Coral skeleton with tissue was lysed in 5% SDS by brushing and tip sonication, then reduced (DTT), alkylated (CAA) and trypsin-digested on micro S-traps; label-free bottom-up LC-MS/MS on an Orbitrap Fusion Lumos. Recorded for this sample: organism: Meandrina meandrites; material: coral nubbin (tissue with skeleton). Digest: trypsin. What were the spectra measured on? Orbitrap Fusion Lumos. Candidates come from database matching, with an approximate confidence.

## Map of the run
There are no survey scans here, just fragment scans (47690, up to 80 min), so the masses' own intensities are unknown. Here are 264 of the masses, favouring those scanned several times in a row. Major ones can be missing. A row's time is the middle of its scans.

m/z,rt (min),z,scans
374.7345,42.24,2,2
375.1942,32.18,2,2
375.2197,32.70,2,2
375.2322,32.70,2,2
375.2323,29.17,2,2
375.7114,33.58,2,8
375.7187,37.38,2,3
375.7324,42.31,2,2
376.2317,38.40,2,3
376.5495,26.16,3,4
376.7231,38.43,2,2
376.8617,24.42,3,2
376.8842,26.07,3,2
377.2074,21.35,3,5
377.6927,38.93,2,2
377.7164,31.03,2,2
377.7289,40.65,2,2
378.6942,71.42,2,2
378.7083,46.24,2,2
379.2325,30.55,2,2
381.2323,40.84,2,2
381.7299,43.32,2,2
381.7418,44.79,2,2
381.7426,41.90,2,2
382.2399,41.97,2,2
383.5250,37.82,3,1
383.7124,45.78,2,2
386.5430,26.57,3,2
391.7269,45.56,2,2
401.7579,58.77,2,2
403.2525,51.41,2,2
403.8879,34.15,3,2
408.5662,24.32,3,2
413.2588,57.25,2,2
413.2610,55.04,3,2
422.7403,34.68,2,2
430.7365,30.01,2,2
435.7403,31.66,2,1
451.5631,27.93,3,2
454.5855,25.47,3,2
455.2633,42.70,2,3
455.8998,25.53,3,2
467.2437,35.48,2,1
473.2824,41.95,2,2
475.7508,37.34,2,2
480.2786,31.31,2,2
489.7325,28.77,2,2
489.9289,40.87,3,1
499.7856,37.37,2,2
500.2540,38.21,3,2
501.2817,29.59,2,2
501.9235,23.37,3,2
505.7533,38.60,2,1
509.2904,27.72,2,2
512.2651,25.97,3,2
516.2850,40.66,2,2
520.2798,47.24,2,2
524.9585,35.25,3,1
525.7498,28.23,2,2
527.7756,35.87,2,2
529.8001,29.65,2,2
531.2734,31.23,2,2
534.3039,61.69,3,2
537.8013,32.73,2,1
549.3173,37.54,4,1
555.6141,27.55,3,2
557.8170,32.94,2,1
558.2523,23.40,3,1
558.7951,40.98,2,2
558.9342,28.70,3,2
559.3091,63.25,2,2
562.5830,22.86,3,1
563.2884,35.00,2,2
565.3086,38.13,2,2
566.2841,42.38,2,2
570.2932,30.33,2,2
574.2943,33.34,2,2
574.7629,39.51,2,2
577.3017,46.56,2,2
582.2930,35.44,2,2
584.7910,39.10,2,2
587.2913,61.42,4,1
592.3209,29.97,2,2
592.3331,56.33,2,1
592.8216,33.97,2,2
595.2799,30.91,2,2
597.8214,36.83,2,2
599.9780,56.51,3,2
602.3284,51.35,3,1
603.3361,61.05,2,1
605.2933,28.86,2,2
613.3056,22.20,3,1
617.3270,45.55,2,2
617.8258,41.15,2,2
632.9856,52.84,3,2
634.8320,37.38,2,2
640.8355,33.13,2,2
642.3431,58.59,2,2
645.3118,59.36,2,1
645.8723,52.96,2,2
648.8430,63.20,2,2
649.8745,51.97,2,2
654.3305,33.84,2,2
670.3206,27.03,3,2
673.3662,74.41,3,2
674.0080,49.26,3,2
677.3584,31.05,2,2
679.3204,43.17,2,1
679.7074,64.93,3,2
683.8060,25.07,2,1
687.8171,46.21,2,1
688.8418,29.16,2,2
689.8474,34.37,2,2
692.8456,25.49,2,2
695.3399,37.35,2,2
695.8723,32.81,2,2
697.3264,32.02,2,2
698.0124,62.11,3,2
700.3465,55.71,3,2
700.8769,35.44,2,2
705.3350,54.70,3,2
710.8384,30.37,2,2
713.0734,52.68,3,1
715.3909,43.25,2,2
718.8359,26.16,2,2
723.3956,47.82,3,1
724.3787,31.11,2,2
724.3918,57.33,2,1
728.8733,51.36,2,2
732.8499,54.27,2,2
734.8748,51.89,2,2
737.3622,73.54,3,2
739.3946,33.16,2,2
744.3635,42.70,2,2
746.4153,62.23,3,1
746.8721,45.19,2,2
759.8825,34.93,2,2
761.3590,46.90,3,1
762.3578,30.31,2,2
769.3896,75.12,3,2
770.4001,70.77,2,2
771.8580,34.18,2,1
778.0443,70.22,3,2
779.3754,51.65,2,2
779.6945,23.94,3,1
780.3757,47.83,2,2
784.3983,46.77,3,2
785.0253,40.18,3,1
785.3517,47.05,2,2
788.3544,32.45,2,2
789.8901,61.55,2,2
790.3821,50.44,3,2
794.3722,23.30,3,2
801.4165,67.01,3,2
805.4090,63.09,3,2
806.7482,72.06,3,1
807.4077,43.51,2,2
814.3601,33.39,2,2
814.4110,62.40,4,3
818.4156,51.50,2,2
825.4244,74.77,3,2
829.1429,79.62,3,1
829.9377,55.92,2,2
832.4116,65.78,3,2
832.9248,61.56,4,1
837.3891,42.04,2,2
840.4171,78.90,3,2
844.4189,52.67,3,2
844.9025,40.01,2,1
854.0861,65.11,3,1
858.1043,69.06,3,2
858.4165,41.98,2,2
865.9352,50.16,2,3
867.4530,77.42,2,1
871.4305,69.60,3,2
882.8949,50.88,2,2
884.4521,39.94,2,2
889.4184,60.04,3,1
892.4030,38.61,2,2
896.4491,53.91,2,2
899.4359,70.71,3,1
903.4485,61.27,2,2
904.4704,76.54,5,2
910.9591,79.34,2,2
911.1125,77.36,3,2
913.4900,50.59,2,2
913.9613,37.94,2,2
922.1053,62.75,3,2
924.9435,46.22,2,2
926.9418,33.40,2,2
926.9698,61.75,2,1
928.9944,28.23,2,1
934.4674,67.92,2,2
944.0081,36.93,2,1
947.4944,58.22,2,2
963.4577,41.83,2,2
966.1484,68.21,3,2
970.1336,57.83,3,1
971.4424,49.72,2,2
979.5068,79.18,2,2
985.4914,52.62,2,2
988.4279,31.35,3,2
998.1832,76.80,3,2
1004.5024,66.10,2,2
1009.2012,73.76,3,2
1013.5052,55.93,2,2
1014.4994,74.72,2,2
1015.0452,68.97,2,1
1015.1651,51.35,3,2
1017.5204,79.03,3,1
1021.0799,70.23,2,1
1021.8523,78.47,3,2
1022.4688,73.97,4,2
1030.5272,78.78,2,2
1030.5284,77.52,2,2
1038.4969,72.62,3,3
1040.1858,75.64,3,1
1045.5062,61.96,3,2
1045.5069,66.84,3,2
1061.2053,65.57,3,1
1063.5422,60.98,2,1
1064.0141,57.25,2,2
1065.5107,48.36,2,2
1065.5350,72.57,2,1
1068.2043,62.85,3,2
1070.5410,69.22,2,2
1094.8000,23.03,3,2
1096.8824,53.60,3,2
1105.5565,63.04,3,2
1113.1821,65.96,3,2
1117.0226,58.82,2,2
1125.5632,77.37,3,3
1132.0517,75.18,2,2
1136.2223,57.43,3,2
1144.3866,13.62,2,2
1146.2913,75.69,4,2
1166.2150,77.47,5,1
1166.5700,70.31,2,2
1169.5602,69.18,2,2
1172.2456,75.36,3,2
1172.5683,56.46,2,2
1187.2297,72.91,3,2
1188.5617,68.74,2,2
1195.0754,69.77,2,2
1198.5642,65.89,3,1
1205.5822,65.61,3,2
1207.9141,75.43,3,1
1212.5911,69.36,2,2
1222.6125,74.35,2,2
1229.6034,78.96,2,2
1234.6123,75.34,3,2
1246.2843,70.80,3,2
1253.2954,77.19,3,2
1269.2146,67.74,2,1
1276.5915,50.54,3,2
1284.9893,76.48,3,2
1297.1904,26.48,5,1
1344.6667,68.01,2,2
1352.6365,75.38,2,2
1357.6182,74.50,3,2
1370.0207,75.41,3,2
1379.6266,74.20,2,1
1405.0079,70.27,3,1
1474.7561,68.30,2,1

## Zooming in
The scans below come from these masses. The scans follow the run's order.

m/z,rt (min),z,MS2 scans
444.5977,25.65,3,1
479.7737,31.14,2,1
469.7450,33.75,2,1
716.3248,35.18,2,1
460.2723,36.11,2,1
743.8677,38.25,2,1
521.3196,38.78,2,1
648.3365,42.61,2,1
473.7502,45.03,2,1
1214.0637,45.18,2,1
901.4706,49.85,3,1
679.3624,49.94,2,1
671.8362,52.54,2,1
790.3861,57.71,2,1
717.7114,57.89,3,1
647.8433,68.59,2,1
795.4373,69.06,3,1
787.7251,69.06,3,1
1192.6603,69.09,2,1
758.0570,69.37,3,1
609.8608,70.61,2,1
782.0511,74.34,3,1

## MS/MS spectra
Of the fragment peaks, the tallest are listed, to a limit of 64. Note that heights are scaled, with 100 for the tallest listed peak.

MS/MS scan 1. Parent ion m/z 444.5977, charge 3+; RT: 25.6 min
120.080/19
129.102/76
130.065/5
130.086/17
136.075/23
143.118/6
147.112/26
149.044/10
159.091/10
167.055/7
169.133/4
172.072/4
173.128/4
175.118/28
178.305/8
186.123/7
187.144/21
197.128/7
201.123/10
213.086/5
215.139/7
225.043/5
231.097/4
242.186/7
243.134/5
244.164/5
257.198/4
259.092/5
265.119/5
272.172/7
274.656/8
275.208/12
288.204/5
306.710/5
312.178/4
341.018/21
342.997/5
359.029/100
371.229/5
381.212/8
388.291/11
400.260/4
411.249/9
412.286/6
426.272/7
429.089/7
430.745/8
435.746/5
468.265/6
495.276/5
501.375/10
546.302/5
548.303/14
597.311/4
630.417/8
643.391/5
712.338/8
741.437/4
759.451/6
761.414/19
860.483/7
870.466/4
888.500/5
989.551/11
What each peak is:
- y1, 147.112
- y2, 275.208
- y3, 388.291
- y4, 501.375
- y5, 630.417
- y6, 759.451
- y7, 888.500
- y8, 989.551
- y8^2, 495.276
- y1-H2O, 129.102
- y1-NH3, 130.086
- y2-H2O, 257.198
- y5-H2O^2, 306.710
- y6-H2O^2, 371.229
- y7-H2O^2, 435.746
- b4-H2O, 426.272
Proposed peptide: KTITEEELLKK (very high)

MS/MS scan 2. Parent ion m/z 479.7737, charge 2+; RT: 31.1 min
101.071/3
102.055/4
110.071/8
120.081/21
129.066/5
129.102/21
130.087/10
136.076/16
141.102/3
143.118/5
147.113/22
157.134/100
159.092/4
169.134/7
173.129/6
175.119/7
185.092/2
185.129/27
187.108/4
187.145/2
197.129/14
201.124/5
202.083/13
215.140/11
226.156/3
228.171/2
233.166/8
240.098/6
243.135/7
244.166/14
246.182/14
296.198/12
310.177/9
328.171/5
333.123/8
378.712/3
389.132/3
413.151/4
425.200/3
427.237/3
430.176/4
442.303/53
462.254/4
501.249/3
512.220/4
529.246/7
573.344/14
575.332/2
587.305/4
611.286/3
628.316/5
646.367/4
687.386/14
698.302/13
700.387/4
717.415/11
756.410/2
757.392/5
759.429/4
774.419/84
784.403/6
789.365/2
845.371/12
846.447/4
What each peak is:
- y1, 147.113
- y2, 246.182
- y4, 442.303
- y5, 573.344
- y6, 687.386
- y7, 774.419
- b2, 185.129
- y1-H2O, 129.102
- y1-NH3, 130.087
- y2-H2O, 228.171
- y7-H2O, 756.410
- y7-NH3, 757.392
- y7-H2O^2, 378.712
- a2, 157.134
- a3, 244.166
- internal PV-CO, 169.134
- internal LS-CO, 173.129
- internal PV, 197.129
- internal LS, 201.124
- internal SN, 202.083
- internal PVV, 296.198
- internal MPV, 328.171
- internal SNM, 333.123
- internal MPVV, 427.237
- internal SNMP, 430.176
Proposed peptide: ALSNMPVVK (very high)

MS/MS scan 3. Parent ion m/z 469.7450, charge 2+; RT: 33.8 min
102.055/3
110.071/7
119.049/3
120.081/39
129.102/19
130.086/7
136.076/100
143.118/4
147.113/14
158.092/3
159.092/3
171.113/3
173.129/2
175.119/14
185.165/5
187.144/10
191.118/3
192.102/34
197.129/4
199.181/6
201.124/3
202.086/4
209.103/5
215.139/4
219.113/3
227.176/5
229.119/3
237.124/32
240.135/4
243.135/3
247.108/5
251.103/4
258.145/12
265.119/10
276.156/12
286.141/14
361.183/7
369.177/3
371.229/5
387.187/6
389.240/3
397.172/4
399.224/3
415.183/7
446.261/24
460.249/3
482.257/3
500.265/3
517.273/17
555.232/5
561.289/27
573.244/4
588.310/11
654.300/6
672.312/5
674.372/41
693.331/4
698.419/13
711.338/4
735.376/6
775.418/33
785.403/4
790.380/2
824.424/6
What each peak is: no ion series assigned
Proposed peptide: none found

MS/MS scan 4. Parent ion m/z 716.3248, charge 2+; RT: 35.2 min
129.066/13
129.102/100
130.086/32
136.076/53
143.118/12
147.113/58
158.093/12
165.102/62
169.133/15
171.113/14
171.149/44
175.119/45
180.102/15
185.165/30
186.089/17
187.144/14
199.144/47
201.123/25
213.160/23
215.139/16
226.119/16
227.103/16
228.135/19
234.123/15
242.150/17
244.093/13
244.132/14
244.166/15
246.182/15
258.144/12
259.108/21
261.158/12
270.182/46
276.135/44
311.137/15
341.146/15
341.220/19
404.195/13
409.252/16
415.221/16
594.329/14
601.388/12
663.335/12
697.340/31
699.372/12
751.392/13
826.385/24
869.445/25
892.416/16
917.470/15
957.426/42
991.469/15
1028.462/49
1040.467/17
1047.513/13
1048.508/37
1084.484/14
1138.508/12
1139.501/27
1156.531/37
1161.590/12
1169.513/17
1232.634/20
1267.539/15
What each peak is:
- y1, 147.113
- y2, 246.182
- y3, 409.252
- y6, 594.329
- y7, 697.340
- y8, 826.385
- y9, 957.426
- y10, 1028.462
- y11, 1156.531
- b2, 276.135
- b3, 404.195
- y1-H2O, 129.102
- y1-NH3, 130.086
- y11-H2O, 1138.508
- y11-NH3, 1139.501
- b2-NH3, 259.108
- b12-H2O, 1267.539
- internal GGA, 186.089
- immonium Y, 136.076
Proposed peptide: FQQAMECGGAYVK (very high)

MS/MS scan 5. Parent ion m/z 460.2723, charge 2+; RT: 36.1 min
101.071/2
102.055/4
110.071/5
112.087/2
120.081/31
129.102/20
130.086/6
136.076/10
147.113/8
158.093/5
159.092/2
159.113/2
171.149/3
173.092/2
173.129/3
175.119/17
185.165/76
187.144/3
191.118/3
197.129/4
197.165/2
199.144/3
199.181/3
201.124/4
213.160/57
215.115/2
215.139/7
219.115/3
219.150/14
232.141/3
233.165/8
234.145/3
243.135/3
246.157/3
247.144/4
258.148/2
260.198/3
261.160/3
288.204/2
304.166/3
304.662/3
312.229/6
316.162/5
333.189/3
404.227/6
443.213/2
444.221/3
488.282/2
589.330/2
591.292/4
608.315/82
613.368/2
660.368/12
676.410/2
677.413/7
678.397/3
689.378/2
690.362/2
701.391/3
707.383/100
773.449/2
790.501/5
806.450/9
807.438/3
What each peak is:
- y1, 175.119
- y2, 232.141
- y3, 333.189
- y4, 404.227
- y6, 608.315
- y6^2, 304.662
- y7, 707.383
- y8, 806.450
- b2, 213.160
- b3, 312.229
- y1-NH3, 158.093
- y2-NH3, 215.115
- y3-NH3, 316.162
- y5-NH3, 444.221
- y6-NH3, 591.292
- y7-H2O, 689.378
- y7-NH3, 690.362
- a2, 185.165
- internal VV-CO, 171.149
- internal AT, 173.092
- internal VV, 199.144
- internal VF-CO, 219.150
- internal VF, 247.144
- internal VFG, 304.166
- immonium R-NH3, 112.087
- immonium F, 120.081
Proposed peptide: IVVFGATGR (very high)

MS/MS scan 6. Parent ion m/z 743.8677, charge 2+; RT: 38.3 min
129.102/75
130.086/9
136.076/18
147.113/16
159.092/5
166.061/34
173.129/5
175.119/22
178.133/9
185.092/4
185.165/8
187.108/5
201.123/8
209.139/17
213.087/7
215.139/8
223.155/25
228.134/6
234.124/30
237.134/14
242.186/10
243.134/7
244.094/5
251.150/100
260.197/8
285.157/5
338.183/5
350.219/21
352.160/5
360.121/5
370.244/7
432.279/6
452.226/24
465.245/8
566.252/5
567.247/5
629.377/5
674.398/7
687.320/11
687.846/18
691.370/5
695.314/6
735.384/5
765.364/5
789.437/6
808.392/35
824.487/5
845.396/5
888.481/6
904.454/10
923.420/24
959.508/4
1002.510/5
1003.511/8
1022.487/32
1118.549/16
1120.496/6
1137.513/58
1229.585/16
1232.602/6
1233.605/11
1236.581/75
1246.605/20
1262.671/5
What each peak is:
- y1, 175.119
- y2, 338.183
- y3, 452.226
- y4, 567.247
- y5, 695.314
- y6, 808.392
- y7, 923.420
- y8, 1022.487
- y9, 1137.513
- y10, 1236.581
- y11^2, 687.320
- b2, 251.150
- b3, 350.219
- b4, 465.245
- y9-NH3, 1120.496
- a2, 223.155
- internal HV-CO, 209.139
- internal HV, 237.134
- internal QD, 244.094
- internal HVD, 352.160
- immonium Y, 136.076
Proposed peptide: LHVDVDLQDNYR (very high)

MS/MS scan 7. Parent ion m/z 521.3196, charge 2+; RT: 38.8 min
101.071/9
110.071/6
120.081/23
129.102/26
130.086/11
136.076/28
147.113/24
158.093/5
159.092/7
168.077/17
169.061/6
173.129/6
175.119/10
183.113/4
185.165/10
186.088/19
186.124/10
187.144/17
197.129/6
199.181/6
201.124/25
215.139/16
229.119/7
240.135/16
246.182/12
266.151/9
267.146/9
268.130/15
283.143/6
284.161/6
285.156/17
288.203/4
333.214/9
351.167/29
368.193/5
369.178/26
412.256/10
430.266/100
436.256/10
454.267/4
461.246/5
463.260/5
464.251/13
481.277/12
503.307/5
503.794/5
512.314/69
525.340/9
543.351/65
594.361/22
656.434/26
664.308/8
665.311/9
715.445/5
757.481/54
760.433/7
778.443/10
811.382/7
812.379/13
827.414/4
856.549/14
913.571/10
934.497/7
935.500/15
What each peak is:
- y1, 147.113
- y2, 246.182
- y3, 333.214
- y4, 430.266
- y5, 543.351
- y6, 656.434
- y7, 757.481
- y8, 856.549
- y9, 913.571
- b2, 186.088
- b3, 285.156
- y1-H2O, 129.102
- y1-NH3, 130.086
- y4-H2O, 412.256
- y5-H2O, 525.340
- b2-H2O, 168.077
- b2-NH3, 169.061
- b3-H2O, 267.146
- b3-NH3, 268.130
- b4-H2O, 368.193
- b4-NH3, 369.178
- b5-H2O, 481.277
- b6-H2O, 594.361
- b8-H2O, 778.443
- a1, 101.071
- a2, 158.093
- parent-H2O^2, 512.314
- internal VT-CO, 173.129
- internal VT-H2O, 183.113
- internal TI-CO, 187.144
- internal TI-H2O, 197.129
- internal VT, 201.124
- internal TI, 215.139
- internal PSV-H2O, 266.151
- internal PSV, 284.161
Proposed peptide: QGVTILPSVK (very high)

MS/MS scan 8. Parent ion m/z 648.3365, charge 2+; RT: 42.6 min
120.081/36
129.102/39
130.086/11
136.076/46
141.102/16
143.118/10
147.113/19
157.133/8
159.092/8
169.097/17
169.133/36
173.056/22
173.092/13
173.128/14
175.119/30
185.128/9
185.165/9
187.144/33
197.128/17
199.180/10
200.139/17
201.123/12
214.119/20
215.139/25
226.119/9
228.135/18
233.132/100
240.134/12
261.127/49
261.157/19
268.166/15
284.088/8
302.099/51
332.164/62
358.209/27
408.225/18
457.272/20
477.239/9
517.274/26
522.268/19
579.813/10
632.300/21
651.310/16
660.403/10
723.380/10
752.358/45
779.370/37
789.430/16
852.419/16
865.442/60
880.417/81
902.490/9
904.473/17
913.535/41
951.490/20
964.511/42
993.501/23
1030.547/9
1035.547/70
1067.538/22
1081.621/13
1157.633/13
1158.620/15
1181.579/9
What each peak is:
- y1, 147.113
- y3, 261.157
- y4, 408.225
- y5, 522.268
- y6, 651.310
- y7, 752.358
- y8, 865.442
- y9, 964.511
- y10, 1035.547
- b2, 261.127
- b3, 332.164
- y1-H2O, 129.102
- y1-NH3, 130.086
- b2-CH4SO, 197.128
- b3-CH4SO, 268.166
- a2, 233.132
- immonium F, 120.081
Proposed peptide: M[Oxidation]IAVLTENFGGK (very high)

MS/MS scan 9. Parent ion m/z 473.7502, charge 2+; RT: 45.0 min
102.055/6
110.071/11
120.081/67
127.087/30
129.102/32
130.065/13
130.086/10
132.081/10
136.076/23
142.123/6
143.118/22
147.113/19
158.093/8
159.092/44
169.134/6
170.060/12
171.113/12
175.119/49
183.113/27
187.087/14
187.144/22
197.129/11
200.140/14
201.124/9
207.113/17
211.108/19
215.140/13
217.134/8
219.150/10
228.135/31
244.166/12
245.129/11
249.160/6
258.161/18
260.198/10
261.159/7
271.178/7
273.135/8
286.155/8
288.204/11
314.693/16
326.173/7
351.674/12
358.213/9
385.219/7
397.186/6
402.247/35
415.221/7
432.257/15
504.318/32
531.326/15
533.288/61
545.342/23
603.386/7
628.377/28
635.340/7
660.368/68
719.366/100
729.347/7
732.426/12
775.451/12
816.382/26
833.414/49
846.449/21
What each peak is:
- y1, 175.119
- y2, 288.204
- y3, 402.247
- y4, 533.288
- y5, 719.366
- y6, 833.414
- b2, 228.135
- y1-NH3, 158.093
- y2-NH3, 271.178
- y3-NH3, 385.219
- y5-NH3^2, 351.674
- y6-NH3, 816.382
- b2-NH3, 211.108
- b3-NH3, 397.186
- a2, 200.140
- immonium W, 159.092
Proposed peptide: LNWMNLR (very high)

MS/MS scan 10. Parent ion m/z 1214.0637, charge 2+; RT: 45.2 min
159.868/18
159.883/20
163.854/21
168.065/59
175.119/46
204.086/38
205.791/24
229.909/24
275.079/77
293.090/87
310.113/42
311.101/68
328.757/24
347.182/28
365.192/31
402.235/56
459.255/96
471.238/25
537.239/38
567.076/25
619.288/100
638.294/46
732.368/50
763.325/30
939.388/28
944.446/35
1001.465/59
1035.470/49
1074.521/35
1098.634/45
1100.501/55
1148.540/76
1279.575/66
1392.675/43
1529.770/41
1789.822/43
What each peak is:
- y4, 402.235
- y5, 459.255
- y6, 619.288
- y7, 732.368
- y9, 944.446
- y10, 1001.465
- y13, 1392.675
- y16, 1789.822
- y20^2, 1100.501
- b3, 365.192
- b5, 537.239
- b6, 638.294
- b9, 1035.470
- b10, 1148.540
- b11, 1279.575
- b3-H2O, 347.182
- internal HGD, 310.113
Proposed peptide: NIHGDTPYHIMFGPDIC[Carbamidomethyl]GPGTK (very high)

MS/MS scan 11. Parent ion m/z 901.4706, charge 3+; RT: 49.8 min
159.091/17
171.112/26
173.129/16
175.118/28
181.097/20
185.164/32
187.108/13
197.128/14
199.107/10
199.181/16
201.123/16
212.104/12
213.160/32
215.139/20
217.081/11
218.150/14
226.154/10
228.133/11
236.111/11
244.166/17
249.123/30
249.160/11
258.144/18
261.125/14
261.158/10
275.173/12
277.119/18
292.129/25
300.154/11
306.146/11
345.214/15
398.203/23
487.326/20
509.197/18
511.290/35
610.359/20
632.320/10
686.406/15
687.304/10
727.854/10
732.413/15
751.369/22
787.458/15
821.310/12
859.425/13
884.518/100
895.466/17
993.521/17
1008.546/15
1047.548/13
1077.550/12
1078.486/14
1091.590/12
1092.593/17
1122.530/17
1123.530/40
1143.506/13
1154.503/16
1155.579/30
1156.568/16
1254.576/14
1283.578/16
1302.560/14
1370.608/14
What each peak is:
- y2, 275.173
- y4, 487.326
- y4^2, 244.166
- y7, 787.458
- y8, 884.518
- b6, 732.413
- b7, 895.466
- b8, 1008.546
- b9, 1155.579
- y2-NH3, 258.144
- y18-NH3^2, 1122.530
- b9-CH4SO, 1091.590
- internal PTAQ, 398.203
- internal PTAQL, 511.290
- internal PTAQLV, 610.359
- b9-CH4SO M+1, 1092.593
Proposed peptide: KIAQQYYLM[Oxidation]YQEEIPTAQLVQK picked at isotope +1 (high)

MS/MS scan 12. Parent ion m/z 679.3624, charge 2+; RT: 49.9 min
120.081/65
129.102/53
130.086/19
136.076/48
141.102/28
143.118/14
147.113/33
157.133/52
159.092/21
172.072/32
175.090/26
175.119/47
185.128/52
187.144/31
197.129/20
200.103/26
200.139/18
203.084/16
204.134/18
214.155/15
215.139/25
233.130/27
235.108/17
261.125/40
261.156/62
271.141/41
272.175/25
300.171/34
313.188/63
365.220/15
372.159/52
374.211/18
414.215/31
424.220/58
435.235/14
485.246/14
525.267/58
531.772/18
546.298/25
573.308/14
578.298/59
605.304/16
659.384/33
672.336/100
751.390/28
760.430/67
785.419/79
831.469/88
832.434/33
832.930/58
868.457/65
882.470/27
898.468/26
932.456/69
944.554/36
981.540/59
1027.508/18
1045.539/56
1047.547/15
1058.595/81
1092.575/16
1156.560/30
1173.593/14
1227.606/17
What each peak is:
- y1, 147.113
- y2, 204.134
- y3, 261.156
- y4, 424.220
- y5, 525.267
- y6, 672.336
- y7, 785.419
- y8, 932.456
- y9, 1045.539
- y10, 1173.593
- b2, 185.128
- b3, 313.188
- b5, 573.308
- y1-H2O, 129.102
- y1-NH3, 130.086
- y8-CH4SO, 868.457
- y9-CH4SO, 981.540
- y10-H2O^2, 578.298
- y11-NH3, 1227.606
- a2, 157.133
- internal AQ, 200.103
- internal LM[Oxidation], 261.125
- internal LM[Oxidation]L, 374.211
- immonium F, 120.081
- immonium Y, 136.076
Proposed peptide: LAQLM[Oxidation]LFTYGGK (very high)

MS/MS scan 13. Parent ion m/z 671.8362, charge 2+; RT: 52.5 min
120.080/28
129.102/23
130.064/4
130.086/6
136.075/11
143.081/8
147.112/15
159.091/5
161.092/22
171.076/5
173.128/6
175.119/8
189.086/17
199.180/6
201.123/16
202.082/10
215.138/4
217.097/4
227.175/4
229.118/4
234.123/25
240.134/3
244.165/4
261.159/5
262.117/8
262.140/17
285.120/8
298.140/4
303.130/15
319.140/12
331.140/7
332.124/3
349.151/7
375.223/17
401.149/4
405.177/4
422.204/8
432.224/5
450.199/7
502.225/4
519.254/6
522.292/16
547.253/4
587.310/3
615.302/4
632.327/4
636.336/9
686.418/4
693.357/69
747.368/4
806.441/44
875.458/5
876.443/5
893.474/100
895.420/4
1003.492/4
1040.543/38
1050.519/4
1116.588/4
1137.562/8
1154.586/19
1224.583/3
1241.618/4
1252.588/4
What each peak is:
- y1, 147.112
- y2, 262.140
- y3, 375.223
- y4, 522.292
- y5, 636.336
- y6, 693.357
- y7, 806.441
- y8, 893.474
- y9, 1040.543
- y10, 1154.586
- y11, 1241.618
- b2, 189.086
- b3, 303.130
- b4, 450.199
- y1-H2O, 129.102
- y1-NH3, 130.086
- y8-H2O, 875.458
- y8-NH3, 876.443
- y10-NH3, 1137.562
- y11-NH3, 1224.583
- b2-H2O, 171.076
- b3-H2O, 285.120
- a2, 161.092
- a4, 422.204
- internal SL-CO, 173.128
- internal SL, 201.123
- internal SN, 202.082
- internal LD, 229.118
- internal NF-CO, 234.123
- internal FL, 261.159
- internal NF, 262.117
- internal GNF, 319.140
- internal SNF-H2O, 331.140
- internal SNF, 349.151
- internal LGNF, 432.224
- immonium F, 120.080
Proposed peptide: TSNFSLGNFLDK (very high)

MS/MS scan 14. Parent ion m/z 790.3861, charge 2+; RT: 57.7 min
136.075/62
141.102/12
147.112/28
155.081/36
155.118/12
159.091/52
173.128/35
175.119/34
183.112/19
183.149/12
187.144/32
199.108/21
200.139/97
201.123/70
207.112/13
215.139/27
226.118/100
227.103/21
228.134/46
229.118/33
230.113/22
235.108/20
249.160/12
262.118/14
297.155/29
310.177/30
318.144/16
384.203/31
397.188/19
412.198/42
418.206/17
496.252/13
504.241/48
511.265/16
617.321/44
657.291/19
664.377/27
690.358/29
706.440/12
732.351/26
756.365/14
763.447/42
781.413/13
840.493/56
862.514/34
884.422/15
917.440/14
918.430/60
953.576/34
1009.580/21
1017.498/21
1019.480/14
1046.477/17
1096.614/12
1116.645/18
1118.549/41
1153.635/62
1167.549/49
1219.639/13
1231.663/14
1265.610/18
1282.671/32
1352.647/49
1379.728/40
What each peak is:
- y1, 147.112
- y5, 504.241
- y6, 617.321
- y7, 732.351
- y8, 918.430
- y9, 1017.498
- y10, 1118.549
- y11, 1265.610
- y12, 1352.647
- b2, 228.134
- b3-H2O, 297.155
- a2, 200.139
- immonium W, 159.091
Proposed peptide: NISFTVWDIGGQDK (high)

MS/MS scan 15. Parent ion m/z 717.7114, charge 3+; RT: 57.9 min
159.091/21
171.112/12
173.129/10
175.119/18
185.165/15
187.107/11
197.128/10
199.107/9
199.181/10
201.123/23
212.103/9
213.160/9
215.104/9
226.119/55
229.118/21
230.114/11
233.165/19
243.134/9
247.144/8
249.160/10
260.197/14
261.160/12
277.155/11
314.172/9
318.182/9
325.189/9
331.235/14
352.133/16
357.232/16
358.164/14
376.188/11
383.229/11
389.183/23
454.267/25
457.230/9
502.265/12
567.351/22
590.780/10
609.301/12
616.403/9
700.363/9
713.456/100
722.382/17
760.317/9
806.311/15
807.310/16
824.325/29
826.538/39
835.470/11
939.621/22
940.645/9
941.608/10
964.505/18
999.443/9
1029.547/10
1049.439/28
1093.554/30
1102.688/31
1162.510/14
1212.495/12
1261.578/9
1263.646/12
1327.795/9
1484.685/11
What each peak is:
- y2, 260.197
- y3, 331.235
- y6, 616.403
- y7, 713.456
- y7^2, 357.232
- y8, 826.538
- y9, 939.621
- y10, 1102.688
- y12, 1327.795
- b3, 352.133
- b8, 824.325
- b10, 1049.439
- b11, 1212.495
- b8-H2O, 806.311
- b12-CH4SO, 1261.578
- internal LPTA, 383.229
- internal PQY, 389.183
- internal PTAIA, 454.267
- internal PQYI, 502.265
- internal PTAIAI, 567.351
- b8-H2O M+1, 807.310
Proposed peptide: M[Oxidation]GFAGNTEPQYILPTAIAIK (high)

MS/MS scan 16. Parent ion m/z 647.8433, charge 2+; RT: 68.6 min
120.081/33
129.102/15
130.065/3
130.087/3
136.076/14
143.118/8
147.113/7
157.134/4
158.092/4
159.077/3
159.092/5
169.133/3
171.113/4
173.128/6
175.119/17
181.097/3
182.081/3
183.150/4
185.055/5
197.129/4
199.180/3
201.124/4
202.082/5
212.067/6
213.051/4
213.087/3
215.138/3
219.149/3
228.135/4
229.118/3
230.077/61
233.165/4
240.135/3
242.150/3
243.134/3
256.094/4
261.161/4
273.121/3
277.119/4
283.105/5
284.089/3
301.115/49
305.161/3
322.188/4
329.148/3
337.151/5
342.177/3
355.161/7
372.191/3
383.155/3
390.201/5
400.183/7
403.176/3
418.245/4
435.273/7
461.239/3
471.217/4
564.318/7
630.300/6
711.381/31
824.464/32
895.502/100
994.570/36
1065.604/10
What each peak is:
- y1, 175.119
- y2, 322.188
- y3, 435.273
- y4, 564.318
- y5, 711.381
- y6, 824.464
- y7, 895.502
- y8, 994.570
- y9, 1065.604
- b2, 230.077
- b3, 301.115
- b4, 400.183
- b5, 471.217
- y1-NH3, 158.092
- y2-NH3, 305.161
- y3-NH3, 418.245
- b2-H2O, 212.067
- b2-NH3, 213.051
- b3-H2O, 283.105
- b3-NH3, 284.089
- b4-NH3, 383.155
- a2, 202.082
- a3, 273.121
- a4, 372.191
- internal AV-CO, 143.118
- internal AV, 171.113
- internal EL-CO, 215.138
- internal IF-CO, 233.165
- internal AVA, 242.150
- internal EL, 243.134
- internal IF, 261.161
- internal FE, 277.119
- internal IFE, 390.201
- internal AIFE, 461.239
- immonium F, 120.081
Proposed peptide: DNAVAIFELFR (very high)

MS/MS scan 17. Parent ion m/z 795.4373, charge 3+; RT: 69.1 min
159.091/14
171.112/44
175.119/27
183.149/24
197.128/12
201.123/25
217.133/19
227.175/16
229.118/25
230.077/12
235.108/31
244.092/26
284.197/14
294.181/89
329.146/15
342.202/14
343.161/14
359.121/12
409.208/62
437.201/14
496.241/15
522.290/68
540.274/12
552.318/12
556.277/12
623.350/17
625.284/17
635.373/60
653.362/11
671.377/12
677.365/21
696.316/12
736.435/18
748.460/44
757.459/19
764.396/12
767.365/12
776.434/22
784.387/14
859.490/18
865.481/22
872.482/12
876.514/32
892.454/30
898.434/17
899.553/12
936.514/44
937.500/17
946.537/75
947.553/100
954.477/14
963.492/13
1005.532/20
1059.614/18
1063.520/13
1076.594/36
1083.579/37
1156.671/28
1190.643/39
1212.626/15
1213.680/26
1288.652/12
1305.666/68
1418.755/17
What each peak is:
- y6, 677.365
- y7, 776.434
- y9, 946.537
- y10, 1059.614
- y11, 1156.671
- y12, 1213.680
- b2, 201.123
- b7, 671.377
- y8-NH3, 872.482
- y22-H2O^2, 1083.579
- b7-H2O, 653.362
Proposed peptide: ISIGSNVLVC[Carbamidomethyl]GAGPIGLVNLMTAK (high)

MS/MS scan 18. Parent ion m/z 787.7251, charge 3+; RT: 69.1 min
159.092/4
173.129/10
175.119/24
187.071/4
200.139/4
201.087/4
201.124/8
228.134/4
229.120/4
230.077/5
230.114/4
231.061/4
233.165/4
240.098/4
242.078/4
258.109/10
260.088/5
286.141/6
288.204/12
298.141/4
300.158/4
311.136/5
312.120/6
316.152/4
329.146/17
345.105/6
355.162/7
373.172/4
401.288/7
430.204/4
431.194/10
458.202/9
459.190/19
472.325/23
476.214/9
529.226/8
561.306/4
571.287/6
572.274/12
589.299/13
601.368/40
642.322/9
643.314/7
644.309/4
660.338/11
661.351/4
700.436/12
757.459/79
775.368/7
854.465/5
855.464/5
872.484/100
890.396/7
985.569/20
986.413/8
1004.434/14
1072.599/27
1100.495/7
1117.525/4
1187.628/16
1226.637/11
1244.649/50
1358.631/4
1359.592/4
What each peak is:
- y1, 175.119
- y2, 288.204
- y3, 401.288
- y4, 472.325
- y5, 601.368
- y6, 700.436
- y7, 757.459
- y8, 872.484
- y9, 985.569
- y10, 1072.599
- y11, 1187.628
- y12, 1244.649
- b2, 258.109
- b3, 329.146
- b4, 476.214
- b5, 589.299
- b6, 660.338
- b7, 775.368
- b8, 890.396
- b9, 1004.434
- b10, 1117.525
- y8-NH3, 855.464
- y12-H2O, 1226.637
- b2-H2O, 240.098
- b3-H2O, 311.136
- b3-NH3, 312.120
- b4-H2O, 458.202
- b4-NH3, 459.190
- b5-H2O, 571.287
- b5-NH3, 572.274
- b6-H2O, 642.322
- b6-NH3, 643.314
- b10-NH3, 1100.495
- a2, 230.114
- a5, 561.306
- internal SL-CO, 173.129
- internal AD, 187.071
- internal NL-CO, 200.139
- internal EA, 201.087
- internal SL, 201.124
- internal NL, 228.134
- internal LD, 229.120
- internal DN, 230.077
- internal DD, 231.061
- internal GDS-H2O, 242.078
- internal GDS, 260.088
- internal LGD, 286.141
- internal DSL-H2O, 298.141
- internal LAD, 300.158
- internal DSL, 316.152
- internal DDN, 345.105
- internal LGDS, 373.172
Proposed peptide: QEAFLADDNLGDSLDGVEALIR (very high)

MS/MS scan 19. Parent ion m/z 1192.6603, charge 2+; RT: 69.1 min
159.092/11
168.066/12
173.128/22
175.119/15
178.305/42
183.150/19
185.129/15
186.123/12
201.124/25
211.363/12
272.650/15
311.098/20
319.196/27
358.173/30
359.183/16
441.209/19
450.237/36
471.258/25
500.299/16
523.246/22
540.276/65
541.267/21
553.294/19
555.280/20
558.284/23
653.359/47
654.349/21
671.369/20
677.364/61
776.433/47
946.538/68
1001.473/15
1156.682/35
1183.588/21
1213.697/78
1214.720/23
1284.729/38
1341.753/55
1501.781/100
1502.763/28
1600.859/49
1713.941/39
Same neutral mass as scan 17, in a different charge state and at about the same time. Recurring here: scan 17's b2, b7, y6, y7, y9, y11 and y12.
What each peak is:
- y3, 319.196
- y4, 450.237
- y6, 677.364
- y7, 776.433
- y9, 946.538
- y11, 1156.682
- y12, 1213.697
- y13, 1284.729
- y14, 1341.753
- y15, 1501.781
- y16, 1600.859
- y17, 1713.941
- b2, 201.124
- b7, 671.369
- b6-NH3, 555.280
- b7-H2O, 653.359
- b7-NH3, 654.349
- a2, 173.128
- internal GSNV, 358.173
Proposed peptide: ISIGSNVLVC[Carbamidomethyl]GAGPIGLVNLMTAK (very high)

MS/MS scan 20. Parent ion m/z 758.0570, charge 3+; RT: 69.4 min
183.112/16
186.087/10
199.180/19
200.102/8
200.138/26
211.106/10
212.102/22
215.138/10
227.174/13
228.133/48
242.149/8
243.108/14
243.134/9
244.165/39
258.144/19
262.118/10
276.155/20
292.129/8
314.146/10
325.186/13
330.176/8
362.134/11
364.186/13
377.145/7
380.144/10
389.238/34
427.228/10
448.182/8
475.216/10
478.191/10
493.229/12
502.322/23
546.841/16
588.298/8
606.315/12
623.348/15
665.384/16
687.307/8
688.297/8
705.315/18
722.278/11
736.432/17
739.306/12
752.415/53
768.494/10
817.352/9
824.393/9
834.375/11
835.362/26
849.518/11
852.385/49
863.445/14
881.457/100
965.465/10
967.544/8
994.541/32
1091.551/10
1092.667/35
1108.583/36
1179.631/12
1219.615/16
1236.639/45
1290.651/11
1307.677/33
What each peak is:
- y2, 276.155
- y3, 389.238
- y4, 502.322
- y5, 665.384
- y6, 752.415
- y7, 881.457
- y8, 994.541
- y9, 1108.583
- y11, 1236.639
- y12, 1307.677
- b2, 228.133
- b7, 705.315
- b8, 852.385
- b9, 965.465
- y2-H2O, 258.144
- y7-H2O, 863.445
- y9-NH3, 1091.551
- y11-NH3, 1219.615
- y12-NH3, 1290.651
- b2-NH3, 211.106
- b7-H2O, 687.307
- b7-NH3, 688.297
- b8-H2O, 834.375
- b8-NH3, 835.362
- a2, 200.138
- a8, 824.393
- internal AN, 186.087
- internal LL-CO, 199.180
- internal AGA, 200.102
- internal IE-CO, 215.138
- internal LL, 227.174
- internal IAG, 242.149
- internal GAN, 243.108
- internal IE, 243.134
- internal NF, 262.118
- internal SGF, 292.129
- internal AGAN, 314.146
- internal ESY-H2O, 362.134
- internal SYL, 364.186
- internal NFD, 377.145
- internal ESY, 380.144
- internal NFDA, 448.182
- internal IESY, 493.229
Proposed peptide: INFDASGFIAGANIESYLLEK (very high)

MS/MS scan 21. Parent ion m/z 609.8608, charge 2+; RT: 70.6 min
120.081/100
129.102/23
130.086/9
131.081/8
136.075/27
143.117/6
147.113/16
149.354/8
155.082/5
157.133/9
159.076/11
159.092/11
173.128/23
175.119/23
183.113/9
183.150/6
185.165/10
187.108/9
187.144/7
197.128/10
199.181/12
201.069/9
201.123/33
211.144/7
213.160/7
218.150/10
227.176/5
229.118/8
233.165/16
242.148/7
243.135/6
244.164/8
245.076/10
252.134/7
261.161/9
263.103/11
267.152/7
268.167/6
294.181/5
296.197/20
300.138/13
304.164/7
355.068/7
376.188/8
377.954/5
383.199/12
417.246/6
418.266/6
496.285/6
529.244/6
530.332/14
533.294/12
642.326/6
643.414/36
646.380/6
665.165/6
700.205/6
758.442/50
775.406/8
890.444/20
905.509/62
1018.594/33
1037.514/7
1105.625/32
What each peak is:
- y1, 175.119
- y2, 304.164
- y3, 417.246
- y4, 530.332
- y5, 643.414
- y6, 758.442
- y7, 905.509
- y8, 1018.594
- y9, 1105.625
- b2, 201.123
- b2-H2O, 183.113
- b3-H2O, 296.197
- a2, 173.128
- internal LI-CO, 199.181
- internal LI, 227.176
- internal DL, 229.118
- internal LF-CO, 233.165
- internal LE, 243.135
- internal LF, 261.161
- internal FD, 263.103
- internal LFD, 376.188
- immonium F, 120.081
Proposed peptide: LSLFDLILER (very high)

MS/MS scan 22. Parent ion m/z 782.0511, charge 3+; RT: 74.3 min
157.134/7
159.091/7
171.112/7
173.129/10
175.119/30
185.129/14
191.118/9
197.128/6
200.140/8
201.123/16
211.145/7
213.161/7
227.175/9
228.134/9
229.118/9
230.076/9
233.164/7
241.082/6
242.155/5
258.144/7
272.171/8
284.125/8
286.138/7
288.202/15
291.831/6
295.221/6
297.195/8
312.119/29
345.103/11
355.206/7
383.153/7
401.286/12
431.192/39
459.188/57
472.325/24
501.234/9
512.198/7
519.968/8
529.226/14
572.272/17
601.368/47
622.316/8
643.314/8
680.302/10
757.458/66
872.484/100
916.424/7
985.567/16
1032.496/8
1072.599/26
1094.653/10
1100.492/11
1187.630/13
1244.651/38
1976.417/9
Compared with scan 18, the neutral mass is about 17.02 Da lighter. Recurring here: scan 18's y4, y5, y7, y8, y9, y10, y11 and y12. Shifted by that mass: that scan's b2 to 241.082, b3 to 312.119, b4 to 459.188, b5 to 572.272, b6 to 643.314.
What each peak is:
- y1, 175.119
- y2, 288.202
- y3, 401.286
- y4, 472.325
- y5, 601.368
- y7, 757.458
- y8, 872.484
- y9, 985.567
- y10, 1072.599
- y11, 1187.630
- y12, 1244.651
- b2, 241.082
- b3, 312.119
- b4, 459.188
- b5, 572.272
- b6, 643.314
- b10, 1100.492
- a3, 284.125
- a4, 431.192
- internal LA-CO, 157.134
- internal LG, 171.112
- internal SL-CO, 173.129
- internal LA, 185.129
- internal NL-CO, 200.140
- internal SL, 201.123
- internal LI, 227.175
- internal NL, 228.134
- internal LD, 229.118
- internal DN, 230.076
- internal LGD, 286.138
- internal DDN, 345.103
Proposed peptide: [Gln->pyro-Glu]-QEAFLADDNLGDSLDGVEALIR (very high)

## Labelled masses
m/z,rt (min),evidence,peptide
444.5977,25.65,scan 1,KTITEEELLKK
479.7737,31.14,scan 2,ALSNMPVVK
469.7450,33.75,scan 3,unknown
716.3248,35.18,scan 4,FQQAMECGGAYVK
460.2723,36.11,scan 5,IVVFGATGR
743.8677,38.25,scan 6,LHVDVDLQDNYR
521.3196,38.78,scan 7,QGVTILPSVK
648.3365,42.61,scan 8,M[Oxidation]IAVLTENFGGK
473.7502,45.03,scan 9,LNWMNLR
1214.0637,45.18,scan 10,NIHGDTPYHIMFGPDIC[Carbamidomethyl]GPGTK
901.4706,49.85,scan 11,KIAQQYYLM[Oxidation]YQEEIPTAQLVQK picked at isotope +1
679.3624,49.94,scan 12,LAQLM[Oxidation]LFTYGGK
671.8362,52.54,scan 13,TSNFSLGNFLDK
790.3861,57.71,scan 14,NISFTVWDIGGQDK
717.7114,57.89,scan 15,M[Oxidation]GFAGNTEPQYILPTAIAIK
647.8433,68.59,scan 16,DNAVAIFELFR
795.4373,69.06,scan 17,ISIGSNVLVC[Carbamidomethyl]GAGPIGLVNLMTAK
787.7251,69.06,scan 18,QEAFLADDNLGDSLDGVEALIR
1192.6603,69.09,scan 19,ISIGSNVLVC[Carbamidomethyl]GAGPIGLVNLMTAK
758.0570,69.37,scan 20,INFDASGFIAGANIESYLLEK
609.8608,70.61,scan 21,LSLFDLILER
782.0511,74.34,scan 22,[Gln->pyro-Glu]-QEAFLADDNLGDSLDGVEALIR